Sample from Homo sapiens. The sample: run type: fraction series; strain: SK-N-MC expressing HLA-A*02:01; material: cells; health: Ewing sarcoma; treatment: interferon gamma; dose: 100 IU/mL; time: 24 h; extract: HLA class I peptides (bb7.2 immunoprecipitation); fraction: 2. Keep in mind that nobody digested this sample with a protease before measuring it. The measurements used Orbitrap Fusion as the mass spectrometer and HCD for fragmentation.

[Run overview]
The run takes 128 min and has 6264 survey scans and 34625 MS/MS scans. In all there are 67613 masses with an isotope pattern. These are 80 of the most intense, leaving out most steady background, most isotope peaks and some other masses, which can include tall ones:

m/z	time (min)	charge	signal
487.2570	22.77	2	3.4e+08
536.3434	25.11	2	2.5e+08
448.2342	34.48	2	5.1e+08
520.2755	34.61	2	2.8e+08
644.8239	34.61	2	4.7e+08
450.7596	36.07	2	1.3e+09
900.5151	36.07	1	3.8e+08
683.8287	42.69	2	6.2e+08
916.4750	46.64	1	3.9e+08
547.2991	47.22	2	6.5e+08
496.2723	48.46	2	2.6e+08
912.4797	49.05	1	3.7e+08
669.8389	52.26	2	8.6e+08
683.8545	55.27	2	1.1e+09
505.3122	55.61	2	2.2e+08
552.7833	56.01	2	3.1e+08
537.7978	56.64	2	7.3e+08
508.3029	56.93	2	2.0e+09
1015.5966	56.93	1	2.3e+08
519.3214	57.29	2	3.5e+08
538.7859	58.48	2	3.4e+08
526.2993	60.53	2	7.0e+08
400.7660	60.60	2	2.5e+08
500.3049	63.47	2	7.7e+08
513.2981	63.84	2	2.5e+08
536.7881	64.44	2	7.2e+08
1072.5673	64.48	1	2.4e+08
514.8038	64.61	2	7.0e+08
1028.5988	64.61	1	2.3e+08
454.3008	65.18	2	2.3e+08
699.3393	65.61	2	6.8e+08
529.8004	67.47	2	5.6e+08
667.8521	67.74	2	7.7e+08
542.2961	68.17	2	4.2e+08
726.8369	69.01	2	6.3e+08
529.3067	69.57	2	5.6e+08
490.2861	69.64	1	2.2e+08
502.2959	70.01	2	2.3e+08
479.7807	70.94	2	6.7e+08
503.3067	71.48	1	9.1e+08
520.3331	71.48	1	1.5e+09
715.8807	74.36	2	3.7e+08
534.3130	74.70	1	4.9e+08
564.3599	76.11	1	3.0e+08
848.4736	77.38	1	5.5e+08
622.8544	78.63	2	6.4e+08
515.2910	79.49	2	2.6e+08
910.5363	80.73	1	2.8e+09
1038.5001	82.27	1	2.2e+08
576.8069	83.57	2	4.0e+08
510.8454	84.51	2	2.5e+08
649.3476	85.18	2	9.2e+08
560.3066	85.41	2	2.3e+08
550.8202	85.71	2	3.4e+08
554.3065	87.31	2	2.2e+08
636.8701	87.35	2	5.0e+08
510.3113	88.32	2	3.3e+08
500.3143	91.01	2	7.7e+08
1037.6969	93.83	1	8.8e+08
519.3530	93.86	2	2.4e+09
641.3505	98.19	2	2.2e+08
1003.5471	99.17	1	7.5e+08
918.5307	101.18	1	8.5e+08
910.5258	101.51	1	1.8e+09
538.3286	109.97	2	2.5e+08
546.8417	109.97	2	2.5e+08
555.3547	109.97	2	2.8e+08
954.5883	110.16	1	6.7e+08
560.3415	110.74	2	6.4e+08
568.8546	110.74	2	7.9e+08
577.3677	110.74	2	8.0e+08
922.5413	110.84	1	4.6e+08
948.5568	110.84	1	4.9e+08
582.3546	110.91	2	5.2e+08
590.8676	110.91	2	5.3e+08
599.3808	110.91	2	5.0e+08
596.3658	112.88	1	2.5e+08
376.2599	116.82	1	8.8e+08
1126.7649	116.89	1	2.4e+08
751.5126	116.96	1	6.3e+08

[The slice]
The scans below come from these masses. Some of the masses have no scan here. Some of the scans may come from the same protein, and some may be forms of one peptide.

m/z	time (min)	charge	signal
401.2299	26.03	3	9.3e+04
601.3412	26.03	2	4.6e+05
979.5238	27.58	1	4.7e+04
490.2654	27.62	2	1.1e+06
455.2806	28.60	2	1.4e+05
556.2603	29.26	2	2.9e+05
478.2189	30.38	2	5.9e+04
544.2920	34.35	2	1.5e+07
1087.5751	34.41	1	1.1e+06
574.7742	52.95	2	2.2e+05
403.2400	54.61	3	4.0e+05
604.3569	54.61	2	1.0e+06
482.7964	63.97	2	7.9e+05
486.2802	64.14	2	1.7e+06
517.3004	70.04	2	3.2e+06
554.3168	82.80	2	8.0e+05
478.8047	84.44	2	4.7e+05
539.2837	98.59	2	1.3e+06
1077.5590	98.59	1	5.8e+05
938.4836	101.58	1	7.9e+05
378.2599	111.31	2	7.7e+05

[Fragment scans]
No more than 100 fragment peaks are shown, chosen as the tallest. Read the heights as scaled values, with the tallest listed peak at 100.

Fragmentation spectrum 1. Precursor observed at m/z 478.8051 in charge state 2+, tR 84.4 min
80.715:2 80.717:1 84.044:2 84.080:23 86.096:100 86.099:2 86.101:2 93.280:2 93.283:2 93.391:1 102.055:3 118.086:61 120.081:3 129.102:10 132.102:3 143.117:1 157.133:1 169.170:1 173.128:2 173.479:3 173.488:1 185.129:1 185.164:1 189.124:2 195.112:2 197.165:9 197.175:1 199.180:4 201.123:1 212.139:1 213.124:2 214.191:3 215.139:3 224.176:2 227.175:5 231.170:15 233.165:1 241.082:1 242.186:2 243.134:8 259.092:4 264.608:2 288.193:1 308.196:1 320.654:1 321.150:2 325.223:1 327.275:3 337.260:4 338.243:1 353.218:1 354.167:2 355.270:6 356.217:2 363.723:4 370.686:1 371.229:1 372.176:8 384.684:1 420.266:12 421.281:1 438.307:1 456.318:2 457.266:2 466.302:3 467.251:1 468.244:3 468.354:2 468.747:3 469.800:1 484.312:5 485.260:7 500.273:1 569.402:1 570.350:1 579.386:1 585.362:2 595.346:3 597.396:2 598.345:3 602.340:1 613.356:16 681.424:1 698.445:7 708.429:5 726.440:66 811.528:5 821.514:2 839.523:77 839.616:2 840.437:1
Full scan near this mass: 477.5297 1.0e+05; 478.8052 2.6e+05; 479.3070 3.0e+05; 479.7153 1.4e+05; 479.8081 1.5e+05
Marked peaks: y1 at 118.086, y2 at 231.170, y5 at 602.340, b2 at 242.186, b3 at 355.270, b4 at 484.312, b5 at 613.356, b6 at 726.440, b6^2 at 363.723, b7 at 839.523, b7^2 at 420.266, b2-H2O at 224.176, b3-H2O at 337.260, b3-NH3 at 338.243, b4-H2O at 466.302, b5-H2O at 595.346, b6-H2O at 708.429, b7-H2O at 821.514, a2 at 214.191, a3 at 327.275, a4 at 456.318, a5 at 585.362, a6 at 698.445, a7 at 811.528, p-H2O^2 at 469.800, int LL-CO at 199.180, int LE-CO at 215.139, int LL at 227.175, int EE-H2O at 241.082, int LE at 243.134, int EE at 259.092, int LEE-H2O at 354.167, int LLE at 356.217, int LEE at 372.176, int LLEE at 485.260, imm E-H2O at 84.044, imm K-NH3 at 84.080, imm L/I at 86.096, imm E at 102.055
Proposed peptides:
  KLLEELLV (99%)
Source protein: Golgin-45 (BLZF1, Q9H2G9)

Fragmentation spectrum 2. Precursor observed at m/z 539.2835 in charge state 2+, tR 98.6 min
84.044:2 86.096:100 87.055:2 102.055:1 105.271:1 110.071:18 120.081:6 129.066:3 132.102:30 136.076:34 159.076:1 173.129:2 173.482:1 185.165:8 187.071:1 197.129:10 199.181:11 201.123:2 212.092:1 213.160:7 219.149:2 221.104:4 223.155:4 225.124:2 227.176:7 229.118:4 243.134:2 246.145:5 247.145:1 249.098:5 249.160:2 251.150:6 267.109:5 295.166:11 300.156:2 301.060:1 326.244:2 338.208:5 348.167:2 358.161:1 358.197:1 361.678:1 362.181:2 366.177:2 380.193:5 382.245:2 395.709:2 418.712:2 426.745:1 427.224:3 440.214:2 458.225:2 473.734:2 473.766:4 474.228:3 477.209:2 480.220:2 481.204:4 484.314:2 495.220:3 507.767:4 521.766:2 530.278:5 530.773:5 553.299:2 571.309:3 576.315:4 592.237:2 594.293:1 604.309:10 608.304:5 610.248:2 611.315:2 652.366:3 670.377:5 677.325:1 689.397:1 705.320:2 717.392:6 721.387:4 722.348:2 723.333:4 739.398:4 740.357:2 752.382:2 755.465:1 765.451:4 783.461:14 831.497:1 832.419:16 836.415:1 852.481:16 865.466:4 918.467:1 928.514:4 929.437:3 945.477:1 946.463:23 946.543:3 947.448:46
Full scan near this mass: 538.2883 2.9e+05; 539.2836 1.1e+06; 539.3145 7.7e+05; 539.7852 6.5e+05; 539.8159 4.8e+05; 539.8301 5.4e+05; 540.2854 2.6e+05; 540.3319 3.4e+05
Marked peaks: y1 at 132.102, y2 at 246.145, y5 at 611.315, y6 at 740.357, y7^2 at 427.224, b2 at 225.124, b3 at 338.208, b5 at 604.309, b6 at 717.392, b7 at 832.419, b8 at 946.463, b8^2 at 473.734, y2-NH3 at 229.118, y5-NH3 at 594.293, y6-H2O at 722.348, y6-NH3 at 723.333, y6-H2O^2 at 361.678, y7-NH3 at 836.415, y7-NH3^2 at 418.712, b8-NH3 at 929.437, a1 at 84.044, a2 at 197.129, a5 at 576.315, a6 at 689.397, a8 at 918.467, p-H2O^2 at 530.278, p-NH3^2 at 530.773, int IL-CO at 199.181, int HL-CO at 223.155, int IL at 227.176, int LE at 243.134, int EH-H2O at 249.098, int HL at 251.150, int EH at 267.109, int LEH-H2O at 362.181, int HLD at 366.177, int LEH at 380.193, int HLDN at 480.220, int EHLD at 495.220, imm L/I at 86.096, imm N at 87.055, imm E at 102.055, imm H at 110.071
Proposed peptides:
  [-17.0265]-QILEHLDNL (99%)
Source protein: Integrator complex subunit 3 (INTS3, Q68E01)

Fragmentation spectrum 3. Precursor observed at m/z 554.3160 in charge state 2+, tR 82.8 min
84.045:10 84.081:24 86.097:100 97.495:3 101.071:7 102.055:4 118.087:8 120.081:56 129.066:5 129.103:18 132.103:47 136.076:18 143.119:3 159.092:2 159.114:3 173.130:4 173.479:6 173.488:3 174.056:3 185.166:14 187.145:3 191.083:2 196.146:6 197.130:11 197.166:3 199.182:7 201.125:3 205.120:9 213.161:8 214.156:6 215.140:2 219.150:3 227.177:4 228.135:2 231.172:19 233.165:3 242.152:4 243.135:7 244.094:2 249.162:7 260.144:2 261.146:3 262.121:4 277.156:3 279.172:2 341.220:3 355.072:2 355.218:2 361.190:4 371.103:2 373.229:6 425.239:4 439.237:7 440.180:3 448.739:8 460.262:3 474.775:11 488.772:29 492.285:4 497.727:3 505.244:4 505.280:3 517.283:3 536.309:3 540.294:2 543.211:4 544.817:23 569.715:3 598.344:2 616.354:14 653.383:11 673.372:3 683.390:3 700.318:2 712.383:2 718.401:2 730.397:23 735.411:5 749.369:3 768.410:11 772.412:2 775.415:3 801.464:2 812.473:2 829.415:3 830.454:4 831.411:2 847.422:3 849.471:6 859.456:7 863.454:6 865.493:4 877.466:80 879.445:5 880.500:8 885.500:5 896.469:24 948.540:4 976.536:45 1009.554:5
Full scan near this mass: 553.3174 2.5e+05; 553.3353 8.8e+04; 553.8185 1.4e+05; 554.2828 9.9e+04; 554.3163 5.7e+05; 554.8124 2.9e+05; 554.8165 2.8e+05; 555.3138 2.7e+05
Marked peaks: y1 at 132.103, y2 at 231.172, y5 at 492.285, y8 at 735.411, b2 at 260.144, b3 at 373.229, b4 at 460.262, b5 at 517.283, b6 at 616.354, b7 at 673.372, b8 at 730.397, b9 at 877.466, b9^2 at 439.237, b10 at 976.536, b10^2 at 488.772, b3-H2O at 355.218, b6-H2O at 598.344, b8-H2O at 712.383, b9-H2O at 859.456, a9 at 849.471, a10 at 948.540, int LS-CO at 173.130, int LS at 201.125, int GGF at 262.121, int VGGF at 361.190, imm K-NH3 at 84.081, imm L/I at 86.097, imm F at 120.081
Proposed peptides:
  KMLSGVGGFVL (99%)
Source protein: HLA class II histocompatibility antigen, DRB1 beta chain (HLA-DRB1, P01911) (or a close relative)
Probable co-eluting peptide: VLQDARFFL [z=2] - b2 at 213.161, y2 at 279.172, b3 at 341.220, y5 at 653.383, b6 at 683.390, y6 at 768.410, b7 at 830.454, y7 at 896.469, y8 at 1009.554

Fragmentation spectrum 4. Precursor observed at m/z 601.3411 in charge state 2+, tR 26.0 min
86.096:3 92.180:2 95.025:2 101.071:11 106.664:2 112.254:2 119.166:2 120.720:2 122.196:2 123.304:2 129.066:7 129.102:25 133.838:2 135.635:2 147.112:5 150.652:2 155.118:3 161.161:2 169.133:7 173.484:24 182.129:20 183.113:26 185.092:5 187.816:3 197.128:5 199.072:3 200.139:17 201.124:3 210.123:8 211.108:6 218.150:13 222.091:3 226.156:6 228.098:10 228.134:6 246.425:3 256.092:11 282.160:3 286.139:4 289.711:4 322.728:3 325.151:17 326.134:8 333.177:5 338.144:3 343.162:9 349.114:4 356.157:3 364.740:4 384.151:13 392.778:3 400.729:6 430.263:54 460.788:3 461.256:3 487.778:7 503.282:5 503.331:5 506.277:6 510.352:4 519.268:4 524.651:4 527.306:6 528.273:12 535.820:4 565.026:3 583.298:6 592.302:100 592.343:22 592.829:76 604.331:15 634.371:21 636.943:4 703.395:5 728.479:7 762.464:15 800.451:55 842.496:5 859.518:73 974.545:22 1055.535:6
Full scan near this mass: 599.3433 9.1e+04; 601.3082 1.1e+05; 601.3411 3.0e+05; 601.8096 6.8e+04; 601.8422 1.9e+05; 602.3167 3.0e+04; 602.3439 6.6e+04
Marked peaks: y4 at 506.277, y5 at 634.371, y6 at 762.464, y7 at 859.518, y7^2 at 430.263, y8 at 974.545, y8^2 at 487.778, b2 at 228.134, b3 at 343.162, y7-NH3 at 842.496, b2-H2O at 210.123, b2-NH3 at 211.108, b3-H2O at 325.151, b3-NH3 at 326.134, a1 at 101.071, a2 at 200.139, p-NH3^2 at 592.829, int IS-H2O at 183.113, int IS at 201.124, int PK at 226.156, int PKKR at 510.352, imm L/I at 86.096
Proposed peptides:
  QVDPKKRISM (99%)
Source protein: Maternal embryonic leucine zipper kinase (MELK, Q14680)

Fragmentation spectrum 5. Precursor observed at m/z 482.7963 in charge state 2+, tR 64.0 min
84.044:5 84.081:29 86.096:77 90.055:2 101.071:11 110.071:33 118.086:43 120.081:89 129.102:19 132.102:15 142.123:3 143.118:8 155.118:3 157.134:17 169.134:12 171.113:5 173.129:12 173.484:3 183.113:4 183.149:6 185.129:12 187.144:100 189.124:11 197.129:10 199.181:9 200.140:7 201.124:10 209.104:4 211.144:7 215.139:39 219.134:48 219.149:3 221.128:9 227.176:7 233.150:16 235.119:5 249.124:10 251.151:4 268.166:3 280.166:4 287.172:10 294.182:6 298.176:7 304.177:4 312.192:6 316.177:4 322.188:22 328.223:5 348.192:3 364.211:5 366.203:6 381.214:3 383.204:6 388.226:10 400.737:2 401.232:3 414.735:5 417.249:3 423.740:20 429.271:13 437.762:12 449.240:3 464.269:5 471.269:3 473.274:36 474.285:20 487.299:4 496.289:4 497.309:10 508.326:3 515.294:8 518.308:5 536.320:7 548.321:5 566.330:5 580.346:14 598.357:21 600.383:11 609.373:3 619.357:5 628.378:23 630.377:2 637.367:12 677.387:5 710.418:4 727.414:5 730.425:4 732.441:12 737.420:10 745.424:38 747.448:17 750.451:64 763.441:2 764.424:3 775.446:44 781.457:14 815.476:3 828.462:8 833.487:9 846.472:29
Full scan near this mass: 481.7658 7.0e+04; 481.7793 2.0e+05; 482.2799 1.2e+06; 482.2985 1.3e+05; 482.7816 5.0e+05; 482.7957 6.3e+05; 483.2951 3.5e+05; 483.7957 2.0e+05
Marked peaks: y1 at 132.102, y2 at 233.150, y4 at 429.271, y5 at 566.330, y6 at 637.367, y7 at 750.451, b2 at 215.139, b3 at 328.223, b5 at 536.320, b7 at 732.441, b8 at 833.487, b8^2 at 417.249, y5-H2O at 548.321, y6-H2O at 619.357, b2-H2O at 197.129, b5-H2O at 518.308, b8-H2O at 815.476, a2 at 187.144, a5 at 508.326, p-NH3^2 at 474.285, int PVT-H2O at 280.166, int PVT at 298.176, int LAH at 322.188, imm L/I at 86.096, imm H at 110.071
Proposed peptides:
  TLLAHPVTL (99%)
Source protein: Ankyrin repeat domain-containing protein 1 (ANKRD1, Q15327)
Probable co-eluting peptide: KASPLTFTV [z=2] - y1 at 118.086, b2 at 200.140, y2 at 219.134, b3 at 287.172, y3 at 366.203, b5 at 497.309, b6 at 598.357, y6 at 677.387, b7 at 745.424, y7 at 764.424, b8 at 846.472

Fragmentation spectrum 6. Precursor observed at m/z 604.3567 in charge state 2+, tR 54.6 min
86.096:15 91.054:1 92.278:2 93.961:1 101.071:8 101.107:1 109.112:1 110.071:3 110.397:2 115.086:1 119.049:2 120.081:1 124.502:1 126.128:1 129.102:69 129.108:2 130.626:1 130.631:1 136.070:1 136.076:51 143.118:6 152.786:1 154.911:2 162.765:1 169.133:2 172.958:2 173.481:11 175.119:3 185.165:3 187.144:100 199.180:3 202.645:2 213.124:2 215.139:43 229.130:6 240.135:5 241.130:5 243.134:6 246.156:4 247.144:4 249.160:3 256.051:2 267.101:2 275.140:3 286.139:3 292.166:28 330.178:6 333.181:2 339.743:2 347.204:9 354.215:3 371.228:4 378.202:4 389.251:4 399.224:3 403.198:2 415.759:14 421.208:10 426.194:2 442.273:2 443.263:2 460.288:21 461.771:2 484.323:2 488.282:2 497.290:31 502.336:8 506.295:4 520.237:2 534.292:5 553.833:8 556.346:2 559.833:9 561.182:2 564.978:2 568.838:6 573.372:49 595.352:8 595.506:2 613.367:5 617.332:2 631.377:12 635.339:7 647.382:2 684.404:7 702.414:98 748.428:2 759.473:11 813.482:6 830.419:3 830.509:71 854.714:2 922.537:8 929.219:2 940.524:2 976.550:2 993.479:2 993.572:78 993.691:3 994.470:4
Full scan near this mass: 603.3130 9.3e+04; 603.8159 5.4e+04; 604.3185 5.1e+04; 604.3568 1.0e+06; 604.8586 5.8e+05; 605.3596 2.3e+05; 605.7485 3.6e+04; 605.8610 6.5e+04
Marked peaks: y2 at 246.156, y3 at 347.204, y4 at 460.288, y5 at 573.372, y6 at 702.414, y7 at 830.509, y7^2 at 415.759, y8 at 993.572, y8^2 at 497.290, y9^2 at 553.833, b2 at 215.139, b3 at 378.202, b4 at 506.295, b5 at 635.339, b6 at 748.428, b9^2 at 559.833, y2-NH3 at 229.130, y3-NH3 at 330.178, y4-H2O at 442.273, y4-NH3 at 443.263, y5-NH3 at 556.346, y6-H2O at 684.404, y7-NH3 at 813.482, y8-NH3 at 976.550, b4-H2O at 488.282, b5-H2O at 617.332, a2 at 187.144, p-H2O^2 at 595.352, int EI at 243.134, int YK at 292.166, int KEI at 371.228, int YKE-H2O at 403.198, int YKE at 421.208, int ILTR at 484.323, int LYKE at 534.292, imm L/I at 86.096, imm K at 101.107, imm Y at 136.076
Proposed peptides:
  TLYKEILTRA (99%)
Source protein: Kinesin light chain 1 (KLC1, Q07866) (or a close relative)

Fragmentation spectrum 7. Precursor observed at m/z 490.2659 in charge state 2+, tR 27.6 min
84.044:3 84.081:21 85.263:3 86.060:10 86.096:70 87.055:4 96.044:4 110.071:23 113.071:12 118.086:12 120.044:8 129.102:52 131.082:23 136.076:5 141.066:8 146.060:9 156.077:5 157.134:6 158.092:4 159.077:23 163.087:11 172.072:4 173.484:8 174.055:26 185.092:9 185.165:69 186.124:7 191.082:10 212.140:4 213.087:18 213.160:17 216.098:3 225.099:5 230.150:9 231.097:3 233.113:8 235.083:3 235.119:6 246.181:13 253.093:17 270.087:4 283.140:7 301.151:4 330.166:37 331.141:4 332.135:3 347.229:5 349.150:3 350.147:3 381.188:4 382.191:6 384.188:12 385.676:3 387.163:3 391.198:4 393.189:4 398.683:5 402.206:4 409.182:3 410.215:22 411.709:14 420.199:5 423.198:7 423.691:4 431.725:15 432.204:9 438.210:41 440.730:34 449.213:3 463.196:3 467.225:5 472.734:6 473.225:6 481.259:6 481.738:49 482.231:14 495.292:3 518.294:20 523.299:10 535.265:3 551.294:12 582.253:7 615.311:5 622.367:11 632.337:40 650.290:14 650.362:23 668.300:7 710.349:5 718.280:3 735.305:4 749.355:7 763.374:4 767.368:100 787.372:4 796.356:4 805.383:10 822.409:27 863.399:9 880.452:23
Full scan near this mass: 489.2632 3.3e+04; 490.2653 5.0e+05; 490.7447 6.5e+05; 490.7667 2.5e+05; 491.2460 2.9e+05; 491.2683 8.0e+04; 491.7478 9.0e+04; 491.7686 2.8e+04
Marked peaks: y1 at 118.086, y2 at 233.113, y3 at 330.166, y4 at 467.225, y5 at 582.253, y6 at 710.349, y7 at 767.368, y7^2 at 384.188, y8 at 880.452, y8^2 at 440.730, b2 at 213.160, b6 at 650.362, b8^2 at 431.725, y4-H2O at 449.213, y7-H2O at 749.355, b5-H2O at 495.292, a2 at 185.165, a6 at 622.367, p-H2O^2 at 481.259, int GKD at 301.151, int DHP at 350.147, int KDH at 381.188, int GKDH at 438.210, imm K-NH3 at 84.081, imm L/I at 86.096, imm H at 110.071
Proposed peptides:
  VLGKDHPDV (99%)
Source protein: Kinesin light chain 1 (KLC1, Q07866)

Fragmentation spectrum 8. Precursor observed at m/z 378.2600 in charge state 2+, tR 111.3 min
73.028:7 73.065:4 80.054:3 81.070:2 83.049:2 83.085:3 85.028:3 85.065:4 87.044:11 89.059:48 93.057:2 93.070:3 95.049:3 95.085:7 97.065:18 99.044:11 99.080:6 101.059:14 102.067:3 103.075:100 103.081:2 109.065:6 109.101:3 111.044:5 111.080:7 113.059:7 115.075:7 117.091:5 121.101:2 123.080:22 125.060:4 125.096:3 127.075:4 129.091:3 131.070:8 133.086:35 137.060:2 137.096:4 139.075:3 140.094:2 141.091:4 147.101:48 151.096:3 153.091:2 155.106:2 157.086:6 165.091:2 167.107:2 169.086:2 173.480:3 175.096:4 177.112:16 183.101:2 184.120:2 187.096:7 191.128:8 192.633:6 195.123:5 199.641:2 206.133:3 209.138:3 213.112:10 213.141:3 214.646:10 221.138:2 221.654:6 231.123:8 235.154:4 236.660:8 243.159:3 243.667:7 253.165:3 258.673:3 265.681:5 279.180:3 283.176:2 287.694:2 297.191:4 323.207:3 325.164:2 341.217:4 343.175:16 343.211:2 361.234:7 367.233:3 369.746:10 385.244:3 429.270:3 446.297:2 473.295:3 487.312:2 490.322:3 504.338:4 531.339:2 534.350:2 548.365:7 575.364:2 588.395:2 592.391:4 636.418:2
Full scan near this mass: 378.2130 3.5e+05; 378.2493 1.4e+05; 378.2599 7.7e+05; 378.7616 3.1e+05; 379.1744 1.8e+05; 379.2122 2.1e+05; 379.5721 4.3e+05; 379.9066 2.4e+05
Marked peaks: no ion series assigned
Proposed peptides: not identified

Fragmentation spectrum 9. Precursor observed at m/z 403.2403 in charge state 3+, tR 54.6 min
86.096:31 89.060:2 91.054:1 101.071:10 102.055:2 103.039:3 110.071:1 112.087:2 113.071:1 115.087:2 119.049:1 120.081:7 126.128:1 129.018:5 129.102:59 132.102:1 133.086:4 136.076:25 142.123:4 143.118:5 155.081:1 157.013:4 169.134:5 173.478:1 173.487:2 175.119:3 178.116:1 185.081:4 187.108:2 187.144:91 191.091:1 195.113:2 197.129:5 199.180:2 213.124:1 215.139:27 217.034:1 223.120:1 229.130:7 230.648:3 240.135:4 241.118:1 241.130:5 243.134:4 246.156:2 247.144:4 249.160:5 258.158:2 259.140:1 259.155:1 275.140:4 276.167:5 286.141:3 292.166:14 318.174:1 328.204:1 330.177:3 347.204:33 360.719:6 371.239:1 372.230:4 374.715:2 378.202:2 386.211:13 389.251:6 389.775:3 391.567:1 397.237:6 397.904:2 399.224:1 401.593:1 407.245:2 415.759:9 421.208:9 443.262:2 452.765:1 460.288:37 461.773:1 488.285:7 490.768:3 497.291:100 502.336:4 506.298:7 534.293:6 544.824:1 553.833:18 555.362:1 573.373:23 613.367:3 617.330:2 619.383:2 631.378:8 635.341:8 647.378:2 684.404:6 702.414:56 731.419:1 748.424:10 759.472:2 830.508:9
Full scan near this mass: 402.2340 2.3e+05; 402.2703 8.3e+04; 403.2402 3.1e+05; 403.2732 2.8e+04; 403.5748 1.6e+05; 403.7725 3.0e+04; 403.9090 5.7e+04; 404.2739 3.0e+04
Same neutral mass as scan 6, in a different charge state and at about the same time. Recurring here: that scan's y3, y4, y5, y6, y7, y7^2, y8^2 and y9^2.
Marked peaks: y2 at 246.156, y3 at 347.204, y4 at 460.288, y4^2 at 230.648, y5 at 573.373, y6 at 702.414, y7 at 830.508, y7^2 at 415.759, y8^2 at 497.291, y9^2 at 553.833, b2 at 215.139, b3 at 378.202, b4 at 506.298, b5 at 635.341, b5^2 at 318.174, b6 at 748.424, b6^2 at 374.715, y2-NH3 at 229.130, y3-NH3 at 330.177, y4-NH3 at 443.262, y5-H2O at 555.362, y6-H2O at 684.404, y7-NH3^2 at 407.245, y9-H2O^2 at 544.824, b2-H2O at 197.129, b4-H2O at 488.285, b5-H2O at 617.330, a2 at 187.144, p-H2O^3 at 397.237, int EI at 243.134, int TR at 258.158, int YK at 292.166, int LTR at 371.239, int YKE at 421.208, int LYKE at 534.293, imm L/I at 86.096, imm E at 102.055, imm R-NH3 at 112.087, imm Y at 136.076
Proposed peptides:
  TLYKEILTRA (99%)
Source protein: Kinesin light chain 1 (KLC1, Q07866) (or a close relative)

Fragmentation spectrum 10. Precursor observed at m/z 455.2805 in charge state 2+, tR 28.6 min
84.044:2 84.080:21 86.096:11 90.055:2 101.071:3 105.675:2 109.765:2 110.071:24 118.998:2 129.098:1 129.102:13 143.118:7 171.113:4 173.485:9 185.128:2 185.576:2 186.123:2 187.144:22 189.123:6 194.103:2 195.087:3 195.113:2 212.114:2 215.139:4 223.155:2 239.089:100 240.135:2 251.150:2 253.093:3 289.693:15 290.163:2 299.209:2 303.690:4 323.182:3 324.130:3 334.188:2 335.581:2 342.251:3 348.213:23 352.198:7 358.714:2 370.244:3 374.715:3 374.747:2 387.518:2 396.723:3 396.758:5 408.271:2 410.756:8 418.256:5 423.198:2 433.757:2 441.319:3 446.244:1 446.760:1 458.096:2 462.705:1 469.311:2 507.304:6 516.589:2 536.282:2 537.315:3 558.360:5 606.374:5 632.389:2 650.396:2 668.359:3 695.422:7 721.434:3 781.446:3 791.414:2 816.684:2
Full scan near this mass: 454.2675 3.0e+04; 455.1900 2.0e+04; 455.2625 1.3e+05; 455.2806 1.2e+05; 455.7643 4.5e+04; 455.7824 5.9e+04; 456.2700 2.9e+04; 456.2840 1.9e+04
Marked peaks: y1 at 90.055, y2 at 189.123, y6 at 558.360, y7 at 695.422, y7^2 at 348.213, b2 at 215.139, b3 at 352.198, b5 at 537.315, b6 at 650.396, b7 at 721.434, b8^2 at 410.756, y2-H2O at 171.113, b3-H2O at 334.188, b6-H2O at 632.389, a2 at 187.144, int GKI at 299.209, int HGK at 323.182, int GKIA at 370.244, imm K-NH3 at 84.080, imm L/I at 86.096, imm H at 110.071
Proposed peptides:
  TLHGKIAVA (99%)
Source protein: Amidophosphoribosyltransferase (PPAT, Q06203)

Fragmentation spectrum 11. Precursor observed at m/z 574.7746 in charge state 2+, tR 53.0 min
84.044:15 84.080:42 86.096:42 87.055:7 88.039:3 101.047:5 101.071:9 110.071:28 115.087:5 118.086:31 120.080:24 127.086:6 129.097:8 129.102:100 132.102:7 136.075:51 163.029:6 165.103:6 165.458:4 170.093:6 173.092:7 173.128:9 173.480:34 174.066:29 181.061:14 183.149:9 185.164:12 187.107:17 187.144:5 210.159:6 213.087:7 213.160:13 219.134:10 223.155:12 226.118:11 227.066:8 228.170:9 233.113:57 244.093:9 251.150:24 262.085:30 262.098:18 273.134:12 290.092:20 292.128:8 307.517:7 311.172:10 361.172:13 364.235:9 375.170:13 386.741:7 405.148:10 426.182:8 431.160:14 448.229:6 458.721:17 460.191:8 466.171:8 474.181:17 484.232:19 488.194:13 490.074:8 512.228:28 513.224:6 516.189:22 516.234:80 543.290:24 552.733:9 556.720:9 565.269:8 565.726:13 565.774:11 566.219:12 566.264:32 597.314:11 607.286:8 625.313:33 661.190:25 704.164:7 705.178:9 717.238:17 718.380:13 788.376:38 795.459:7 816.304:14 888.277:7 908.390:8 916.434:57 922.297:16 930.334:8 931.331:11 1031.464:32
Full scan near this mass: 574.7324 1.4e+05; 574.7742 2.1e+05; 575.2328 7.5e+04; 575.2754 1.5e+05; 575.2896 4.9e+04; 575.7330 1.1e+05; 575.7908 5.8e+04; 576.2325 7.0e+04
Marked peaks: y1 at 118.086, y2 at 233.113, y3 at 361.172, b2 at 262.085, b3 at 375.170, b4 at 512.228, b5 at 625.313, b6 at 788.376, b7 at 916.434, b7^2 at 458.721, b8 at 1031.464, b8^2 at 516.234, b3-CH4SO at 311.172, b4-CH4SO at 448.229, a1 at 87.055, a4 at 484.232, a5 at 597.314, p-H2O^2 at 565.774, p-NH3^2 at 566.264, int LHI at 364.235, imm Q-NH3 at 84.044, imm L/I at 86.096, imm D at 88.039, imm Q at 101.071, imm H at 110.071, imm Y at 136.075
Proposed peptides:
  NM[+15.9949]LHIYQDV (99%)
Source protein: Protein PTHB1 (BBS9, Q3SYG4)

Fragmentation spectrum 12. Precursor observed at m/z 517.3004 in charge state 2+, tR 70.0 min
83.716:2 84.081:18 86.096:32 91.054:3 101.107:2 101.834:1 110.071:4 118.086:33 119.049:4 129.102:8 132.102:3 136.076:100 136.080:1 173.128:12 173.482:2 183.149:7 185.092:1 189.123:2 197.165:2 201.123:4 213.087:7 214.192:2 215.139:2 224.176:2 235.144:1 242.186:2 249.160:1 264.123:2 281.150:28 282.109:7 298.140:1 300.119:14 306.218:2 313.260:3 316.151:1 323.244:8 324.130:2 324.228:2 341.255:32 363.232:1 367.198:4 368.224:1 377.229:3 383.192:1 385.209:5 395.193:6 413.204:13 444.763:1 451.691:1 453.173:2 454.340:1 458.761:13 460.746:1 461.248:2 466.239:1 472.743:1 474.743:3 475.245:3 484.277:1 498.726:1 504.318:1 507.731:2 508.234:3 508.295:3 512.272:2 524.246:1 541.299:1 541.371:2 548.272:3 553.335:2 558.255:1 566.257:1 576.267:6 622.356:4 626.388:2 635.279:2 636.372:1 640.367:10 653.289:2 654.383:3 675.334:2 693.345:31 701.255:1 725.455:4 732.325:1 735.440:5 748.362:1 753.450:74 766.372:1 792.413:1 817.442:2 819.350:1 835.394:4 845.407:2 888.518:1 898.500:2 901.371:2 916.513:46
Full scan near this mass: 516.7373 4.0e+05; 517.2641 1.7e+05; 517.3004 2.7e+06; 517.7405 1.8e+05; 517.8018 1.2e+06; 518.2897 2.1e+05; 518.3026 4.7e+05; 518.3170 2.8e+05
Marked peaks: y1 at 118.086, y2 at 281.150, y6 at 693.345, y7 at 792.413, b2 at 242.186, b3 at 341.255, b5 at 553.335, b6 at 640.367, b7 at 753.450, b7^2 at 377.229, b8 at 916.513, b8^2 at 458.761, y6-H2O at 675.334, b2-H2O at 224.176, b3-H2O at 323.244, b3-NH3 at 324.228, b6-H2O at 622.356, b7-H2O at 735.440, b7-H2O^2 at 368.224, b8-H2O at 898.500, a1 at 101.107, a2 at 214.192, a3 at 313.260, a7 at 725.455, a8 at 888.518, p-H2O^2 at 508.295, int SL-CO at 173.128, int PD-CO at 185.092, int SL at 201.123, int PD at 213.087, int PDS-H2O at 282.109, int DSL-H2O at 298.140, int PDS at 300.119, int DSL at 316.151, int PDSL at 413.204, int PDSLY at 576.267, imm K-NH3 at 84.081, imm L/I at 86.096, imm Y at 136.076
Proposed peptides:
  KLVPDSLYV (99%)
Source protein: Cerebellar degeneration-related protein 2 (CDR2, Q01850)

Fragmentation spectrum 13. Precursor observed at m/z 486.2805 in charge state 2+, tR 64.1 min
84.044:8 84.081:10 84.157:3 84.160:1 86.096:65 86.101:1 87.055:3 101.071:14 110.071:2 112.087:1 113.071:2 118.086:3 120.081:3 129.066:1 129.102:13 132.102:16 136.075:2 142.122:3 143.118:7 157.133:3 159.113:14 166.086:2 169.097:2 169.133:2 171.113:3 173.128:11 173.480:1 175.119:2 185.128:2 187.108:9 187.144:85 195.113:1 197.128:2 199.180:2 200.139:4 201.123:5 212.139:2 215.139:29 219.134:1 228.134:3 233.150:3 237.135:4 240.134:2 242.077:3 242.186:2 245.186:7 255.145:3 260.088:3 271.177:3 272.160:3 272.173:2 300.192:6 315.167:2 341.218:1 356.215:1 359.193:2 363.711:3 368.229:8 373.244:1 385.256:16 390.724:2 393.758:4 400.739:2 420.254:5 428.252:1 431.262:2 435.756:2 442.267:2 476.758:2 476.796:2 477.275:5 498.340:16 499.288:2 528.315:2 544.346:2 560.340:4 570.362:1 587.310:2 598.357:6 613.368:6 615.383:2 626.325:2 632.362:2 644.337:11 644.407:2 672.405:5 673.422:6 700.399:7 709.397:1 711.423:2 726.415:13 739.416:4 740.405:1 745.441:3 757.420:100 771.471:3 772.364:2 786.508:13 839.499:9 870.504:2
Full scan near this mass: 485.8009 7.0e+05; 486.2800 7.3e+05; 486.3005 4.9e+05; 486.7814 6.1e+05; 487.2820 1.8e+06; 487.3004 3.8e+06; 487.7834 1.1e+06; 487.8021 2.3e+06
Marked peaks: y1 at 132.102, y3 at 385.256, y4 at 498.340, y5 at 613.368, y6 at 700.399, y7 at 757.420, y8 at 870.504, y8^2 at 435.756, b2 at 215.139, b3 at 272.160, b4 at 359.193, y2-NH3 at 271.177, y3-NH3 at 368.229, y7-H2O at 739.416, b2-H2O at 197.128, a2 at 187.144, p-H2O^2 at 477.275, int LG-CO at 143.118, int LG at 171.113, int GSD-H2O at 242.077, int GSD at 260.088, imm L/I at 86.096, imm R-NH3 at 112.087
Proposed peptides:
  TLGSDLPRI (99%)
Source protein: Maternal embryonic leucine zipper kinase (MELK, Q14680)
Probable co-eluting peptide: KLAEGVQLL [z=2] - b2 at 242.186, y2 at 245.186, y3 at 373.244, b4 at 442.267, b5 at 499.288, b6 at 598.357, b7 at 726.415, b8 at 839.499

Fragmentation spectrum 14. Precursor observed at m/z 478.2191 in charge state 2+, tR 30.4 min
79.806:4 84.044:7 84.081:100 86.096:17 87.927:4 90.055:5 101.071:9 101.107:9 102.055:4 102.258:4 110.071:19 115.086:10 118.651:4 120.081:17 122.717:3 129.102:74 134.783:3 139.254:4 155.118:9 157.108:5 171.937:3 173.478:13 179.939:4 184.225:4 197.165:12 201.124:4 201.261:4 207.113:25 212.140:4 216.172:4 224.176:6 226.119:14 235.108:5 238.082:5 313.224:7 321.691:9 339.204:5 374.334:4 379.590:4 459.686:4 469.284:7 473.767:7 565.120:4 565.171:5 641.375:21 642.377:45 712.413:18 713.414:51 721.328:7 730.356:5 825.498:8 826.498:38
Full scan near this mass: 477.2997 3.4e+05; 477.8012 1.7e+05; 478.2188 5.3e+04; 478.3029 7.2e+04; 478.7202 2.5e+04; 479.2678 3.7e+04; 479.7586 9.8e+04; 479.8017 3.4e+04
Marked peaks: no ion series assigned
Proposed peptides: no peptide assigned

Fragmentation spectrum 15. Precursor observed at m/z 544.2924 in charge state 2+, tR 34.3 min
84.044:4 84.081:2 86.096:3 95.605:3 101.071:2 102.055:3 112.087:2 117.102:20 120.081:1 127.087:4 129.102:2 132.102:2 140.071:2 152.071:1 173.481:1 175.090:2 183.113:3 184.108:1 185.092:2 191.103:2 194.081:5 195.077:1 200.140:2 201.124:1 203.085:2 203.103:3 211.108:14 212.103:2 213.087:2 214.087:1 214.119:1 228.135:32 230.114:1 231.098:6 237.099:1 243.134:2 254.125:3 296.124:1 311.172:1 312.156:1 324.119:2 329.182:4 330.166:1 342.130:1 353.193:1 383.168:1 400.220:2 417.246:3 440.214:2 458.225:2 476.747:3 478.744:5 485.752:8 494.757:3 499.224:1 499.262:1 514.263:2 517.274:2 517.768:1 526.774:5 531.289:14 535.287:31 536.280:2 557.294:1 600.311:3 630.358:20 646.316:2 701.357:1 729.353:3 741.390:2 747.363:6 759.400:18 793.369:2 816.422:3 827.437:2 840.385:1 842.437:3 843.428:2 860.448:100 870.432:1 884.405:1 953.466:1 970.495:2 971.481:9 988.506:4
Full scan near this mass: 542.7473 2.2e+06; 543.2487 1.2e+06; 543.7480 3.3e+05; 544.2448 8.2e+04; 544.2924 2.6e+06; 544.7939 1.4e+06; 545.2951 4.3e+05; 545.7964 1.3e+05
Marked peaks: y1 at 132.102, y3 at 417.246, y4 at 531.289, y5 at 630.358, y6 at 759.400, y7 at 860.448, y8 at 988.506, y8^2 at 494.757, b2 at 228.135, b3 at 329.182, b4 at 458.225, b5 at 557.294, b7 at 827.437, b8^2 at 478.744, y2-H2O at 243.134, y3-NH3 at 400.220, y4-NH3 at 514.263, y6-H2O at 741.390, y7-H2O at 842.437, y7-NH3 at 843.428, y8-H2O at 970.495, y8-NH3 at 971.481, y8-H2O^2 at 485.752, b2-NH3 at 211.108, b3-H2O at 311.172, b3-NH3 at 312.156, b4-H2O at 440.214, a2 at 200.140, p-H2O^2 at 535.287, int TE-CO at 203.103, int QT-H2O at 212.103, int TE-H2O at 213.087, int VN at 214.119, int QT at 230.114, int TE at 231.098, int TEV at 330.166, int EVNR at 499.262, imm E-H2O at 84.044, imm L/I at 86.096, imm Q at 101.071, imm E at 102.055, imm R-NH3 at 112.087
Proposed peptides:
  VQTEVNREL (99%)
Source protein: Golgin-45 (BLZF1, Q9H2G9)

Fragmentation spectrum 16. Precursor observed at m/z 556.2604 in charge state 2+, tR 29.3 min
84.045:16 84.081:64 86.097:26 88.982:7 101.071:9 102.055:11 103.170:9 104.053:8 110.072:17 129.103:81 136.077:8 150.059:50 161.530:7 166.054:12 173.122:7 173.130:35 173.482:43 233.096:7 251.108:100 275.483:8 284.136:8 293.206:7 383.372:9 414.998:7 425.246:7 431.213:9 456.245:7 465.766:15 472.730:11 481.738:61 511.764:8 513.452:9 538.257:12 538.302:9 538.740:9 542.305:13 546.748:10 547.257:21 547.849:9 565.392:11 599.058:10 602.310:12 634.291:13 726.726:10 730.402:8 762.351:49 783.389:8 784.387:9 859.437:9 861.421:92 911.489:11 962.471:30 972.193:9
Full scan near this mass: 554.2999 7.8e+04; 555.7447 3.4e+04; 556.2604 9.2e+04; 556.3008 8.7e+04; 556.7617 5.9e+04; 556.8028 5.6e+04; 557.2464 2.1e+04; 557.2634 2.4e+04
Marked peaks: y1 at 150.059, y2 at 251.108, b5 at 547.257, b6 at 634.291, b7 at 762.351, b8 at 861.421, b8^2 at 431.213, b9 at 962.471, b9^2 at 481.738, y2-H2O at 233.096, b9-H2O^2 at 472.730, imm Q-NH3 at 84.045, imm K-NH3 at 84.081, imm Q at 101.071, imm M at 104.053
Proposed peptides:
  KVM[+15.9949]DGSQVTM (99%)
Source protein: Myosin light chain kinase, smooth muscle (MYLK, Q15746)

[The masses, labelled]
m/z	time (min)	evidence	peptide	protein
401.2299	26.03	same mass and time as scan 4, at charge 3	QVDPKKRISM	MELK
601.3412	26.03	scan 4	QVDPKKRISM	MELK
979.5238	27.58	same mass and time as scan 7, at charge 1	VLGKDHPDV	KLC1
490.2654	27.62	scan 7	VLGKDHPDV	KLC1
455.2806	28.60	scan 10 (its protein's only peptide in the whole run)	TLHGKIAVA	PPAT (rests on one peptide)
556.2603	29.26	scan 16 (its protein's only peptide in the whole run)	KVM[+15.9949]DGSQVTM	MYLK (rests on one peptide)
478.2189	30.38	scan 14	not assigned	-
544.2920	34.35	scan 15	VQTEVNREL	BLZF1
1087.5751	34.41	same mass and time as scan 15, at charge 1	VQTEVNREL	BLZF1
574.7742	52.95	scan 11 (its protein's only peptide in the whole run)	NM[+15.9949]LHIYQDV	BBS9 (rests on one peptide)
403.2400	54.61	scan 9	TLYKEILTRA	KLC1 (or a close relative)
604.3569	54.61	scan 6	TLYKEILTRA	KLC1 (or a close relative)
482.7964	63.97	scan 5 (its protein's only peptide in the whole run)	TLLAHPVTL	ANKRD1 (rests on one peptide)
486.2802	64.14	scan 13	TLGSDLPRI	MELK
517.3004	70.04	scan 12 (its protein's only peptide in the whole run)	KLVPDSLYV	CDR2 (rests on one peptide)
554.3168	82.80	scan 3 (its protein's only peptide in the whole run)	KMLSGVGGFVL	HLA-DRB1 (or a close relative) (rests on one peptide)
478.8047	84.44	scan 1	KLLEELLV	BLZF1
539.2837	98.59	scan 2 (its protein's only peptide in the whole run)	[-17.0265]-QILEHLDNL	INTS3 (rests on one peptide)
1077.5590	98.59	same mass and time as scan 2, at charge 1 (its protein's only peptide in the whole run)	[-17.0265]-QILEHLDNL	INTS3 (rests on one peptide)
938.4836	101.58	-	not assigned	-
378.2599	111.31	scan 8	not assigned	-

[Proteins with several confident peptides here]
- Scans 1 and 15: 2 peptides of Golgin-45 (BLZF1, Q9H2G9). These scans cover residues 153-161 and 266-273 of its 400 residues.
- Scans 4 and 13: 2 peptides of Maternal embryonic leucine zipper kinase (MELK, Q14680). These scans cover residues 46-54 and 245-254 of its 651 residues.
- Scans 6, 7 and 9: 2 peptides of Kinesin light chain 1 (KLC1, Q07866). These scans cover residues 330-338 and 402-411 of its 573 residues. 1 of the peptides could also come from a close relative.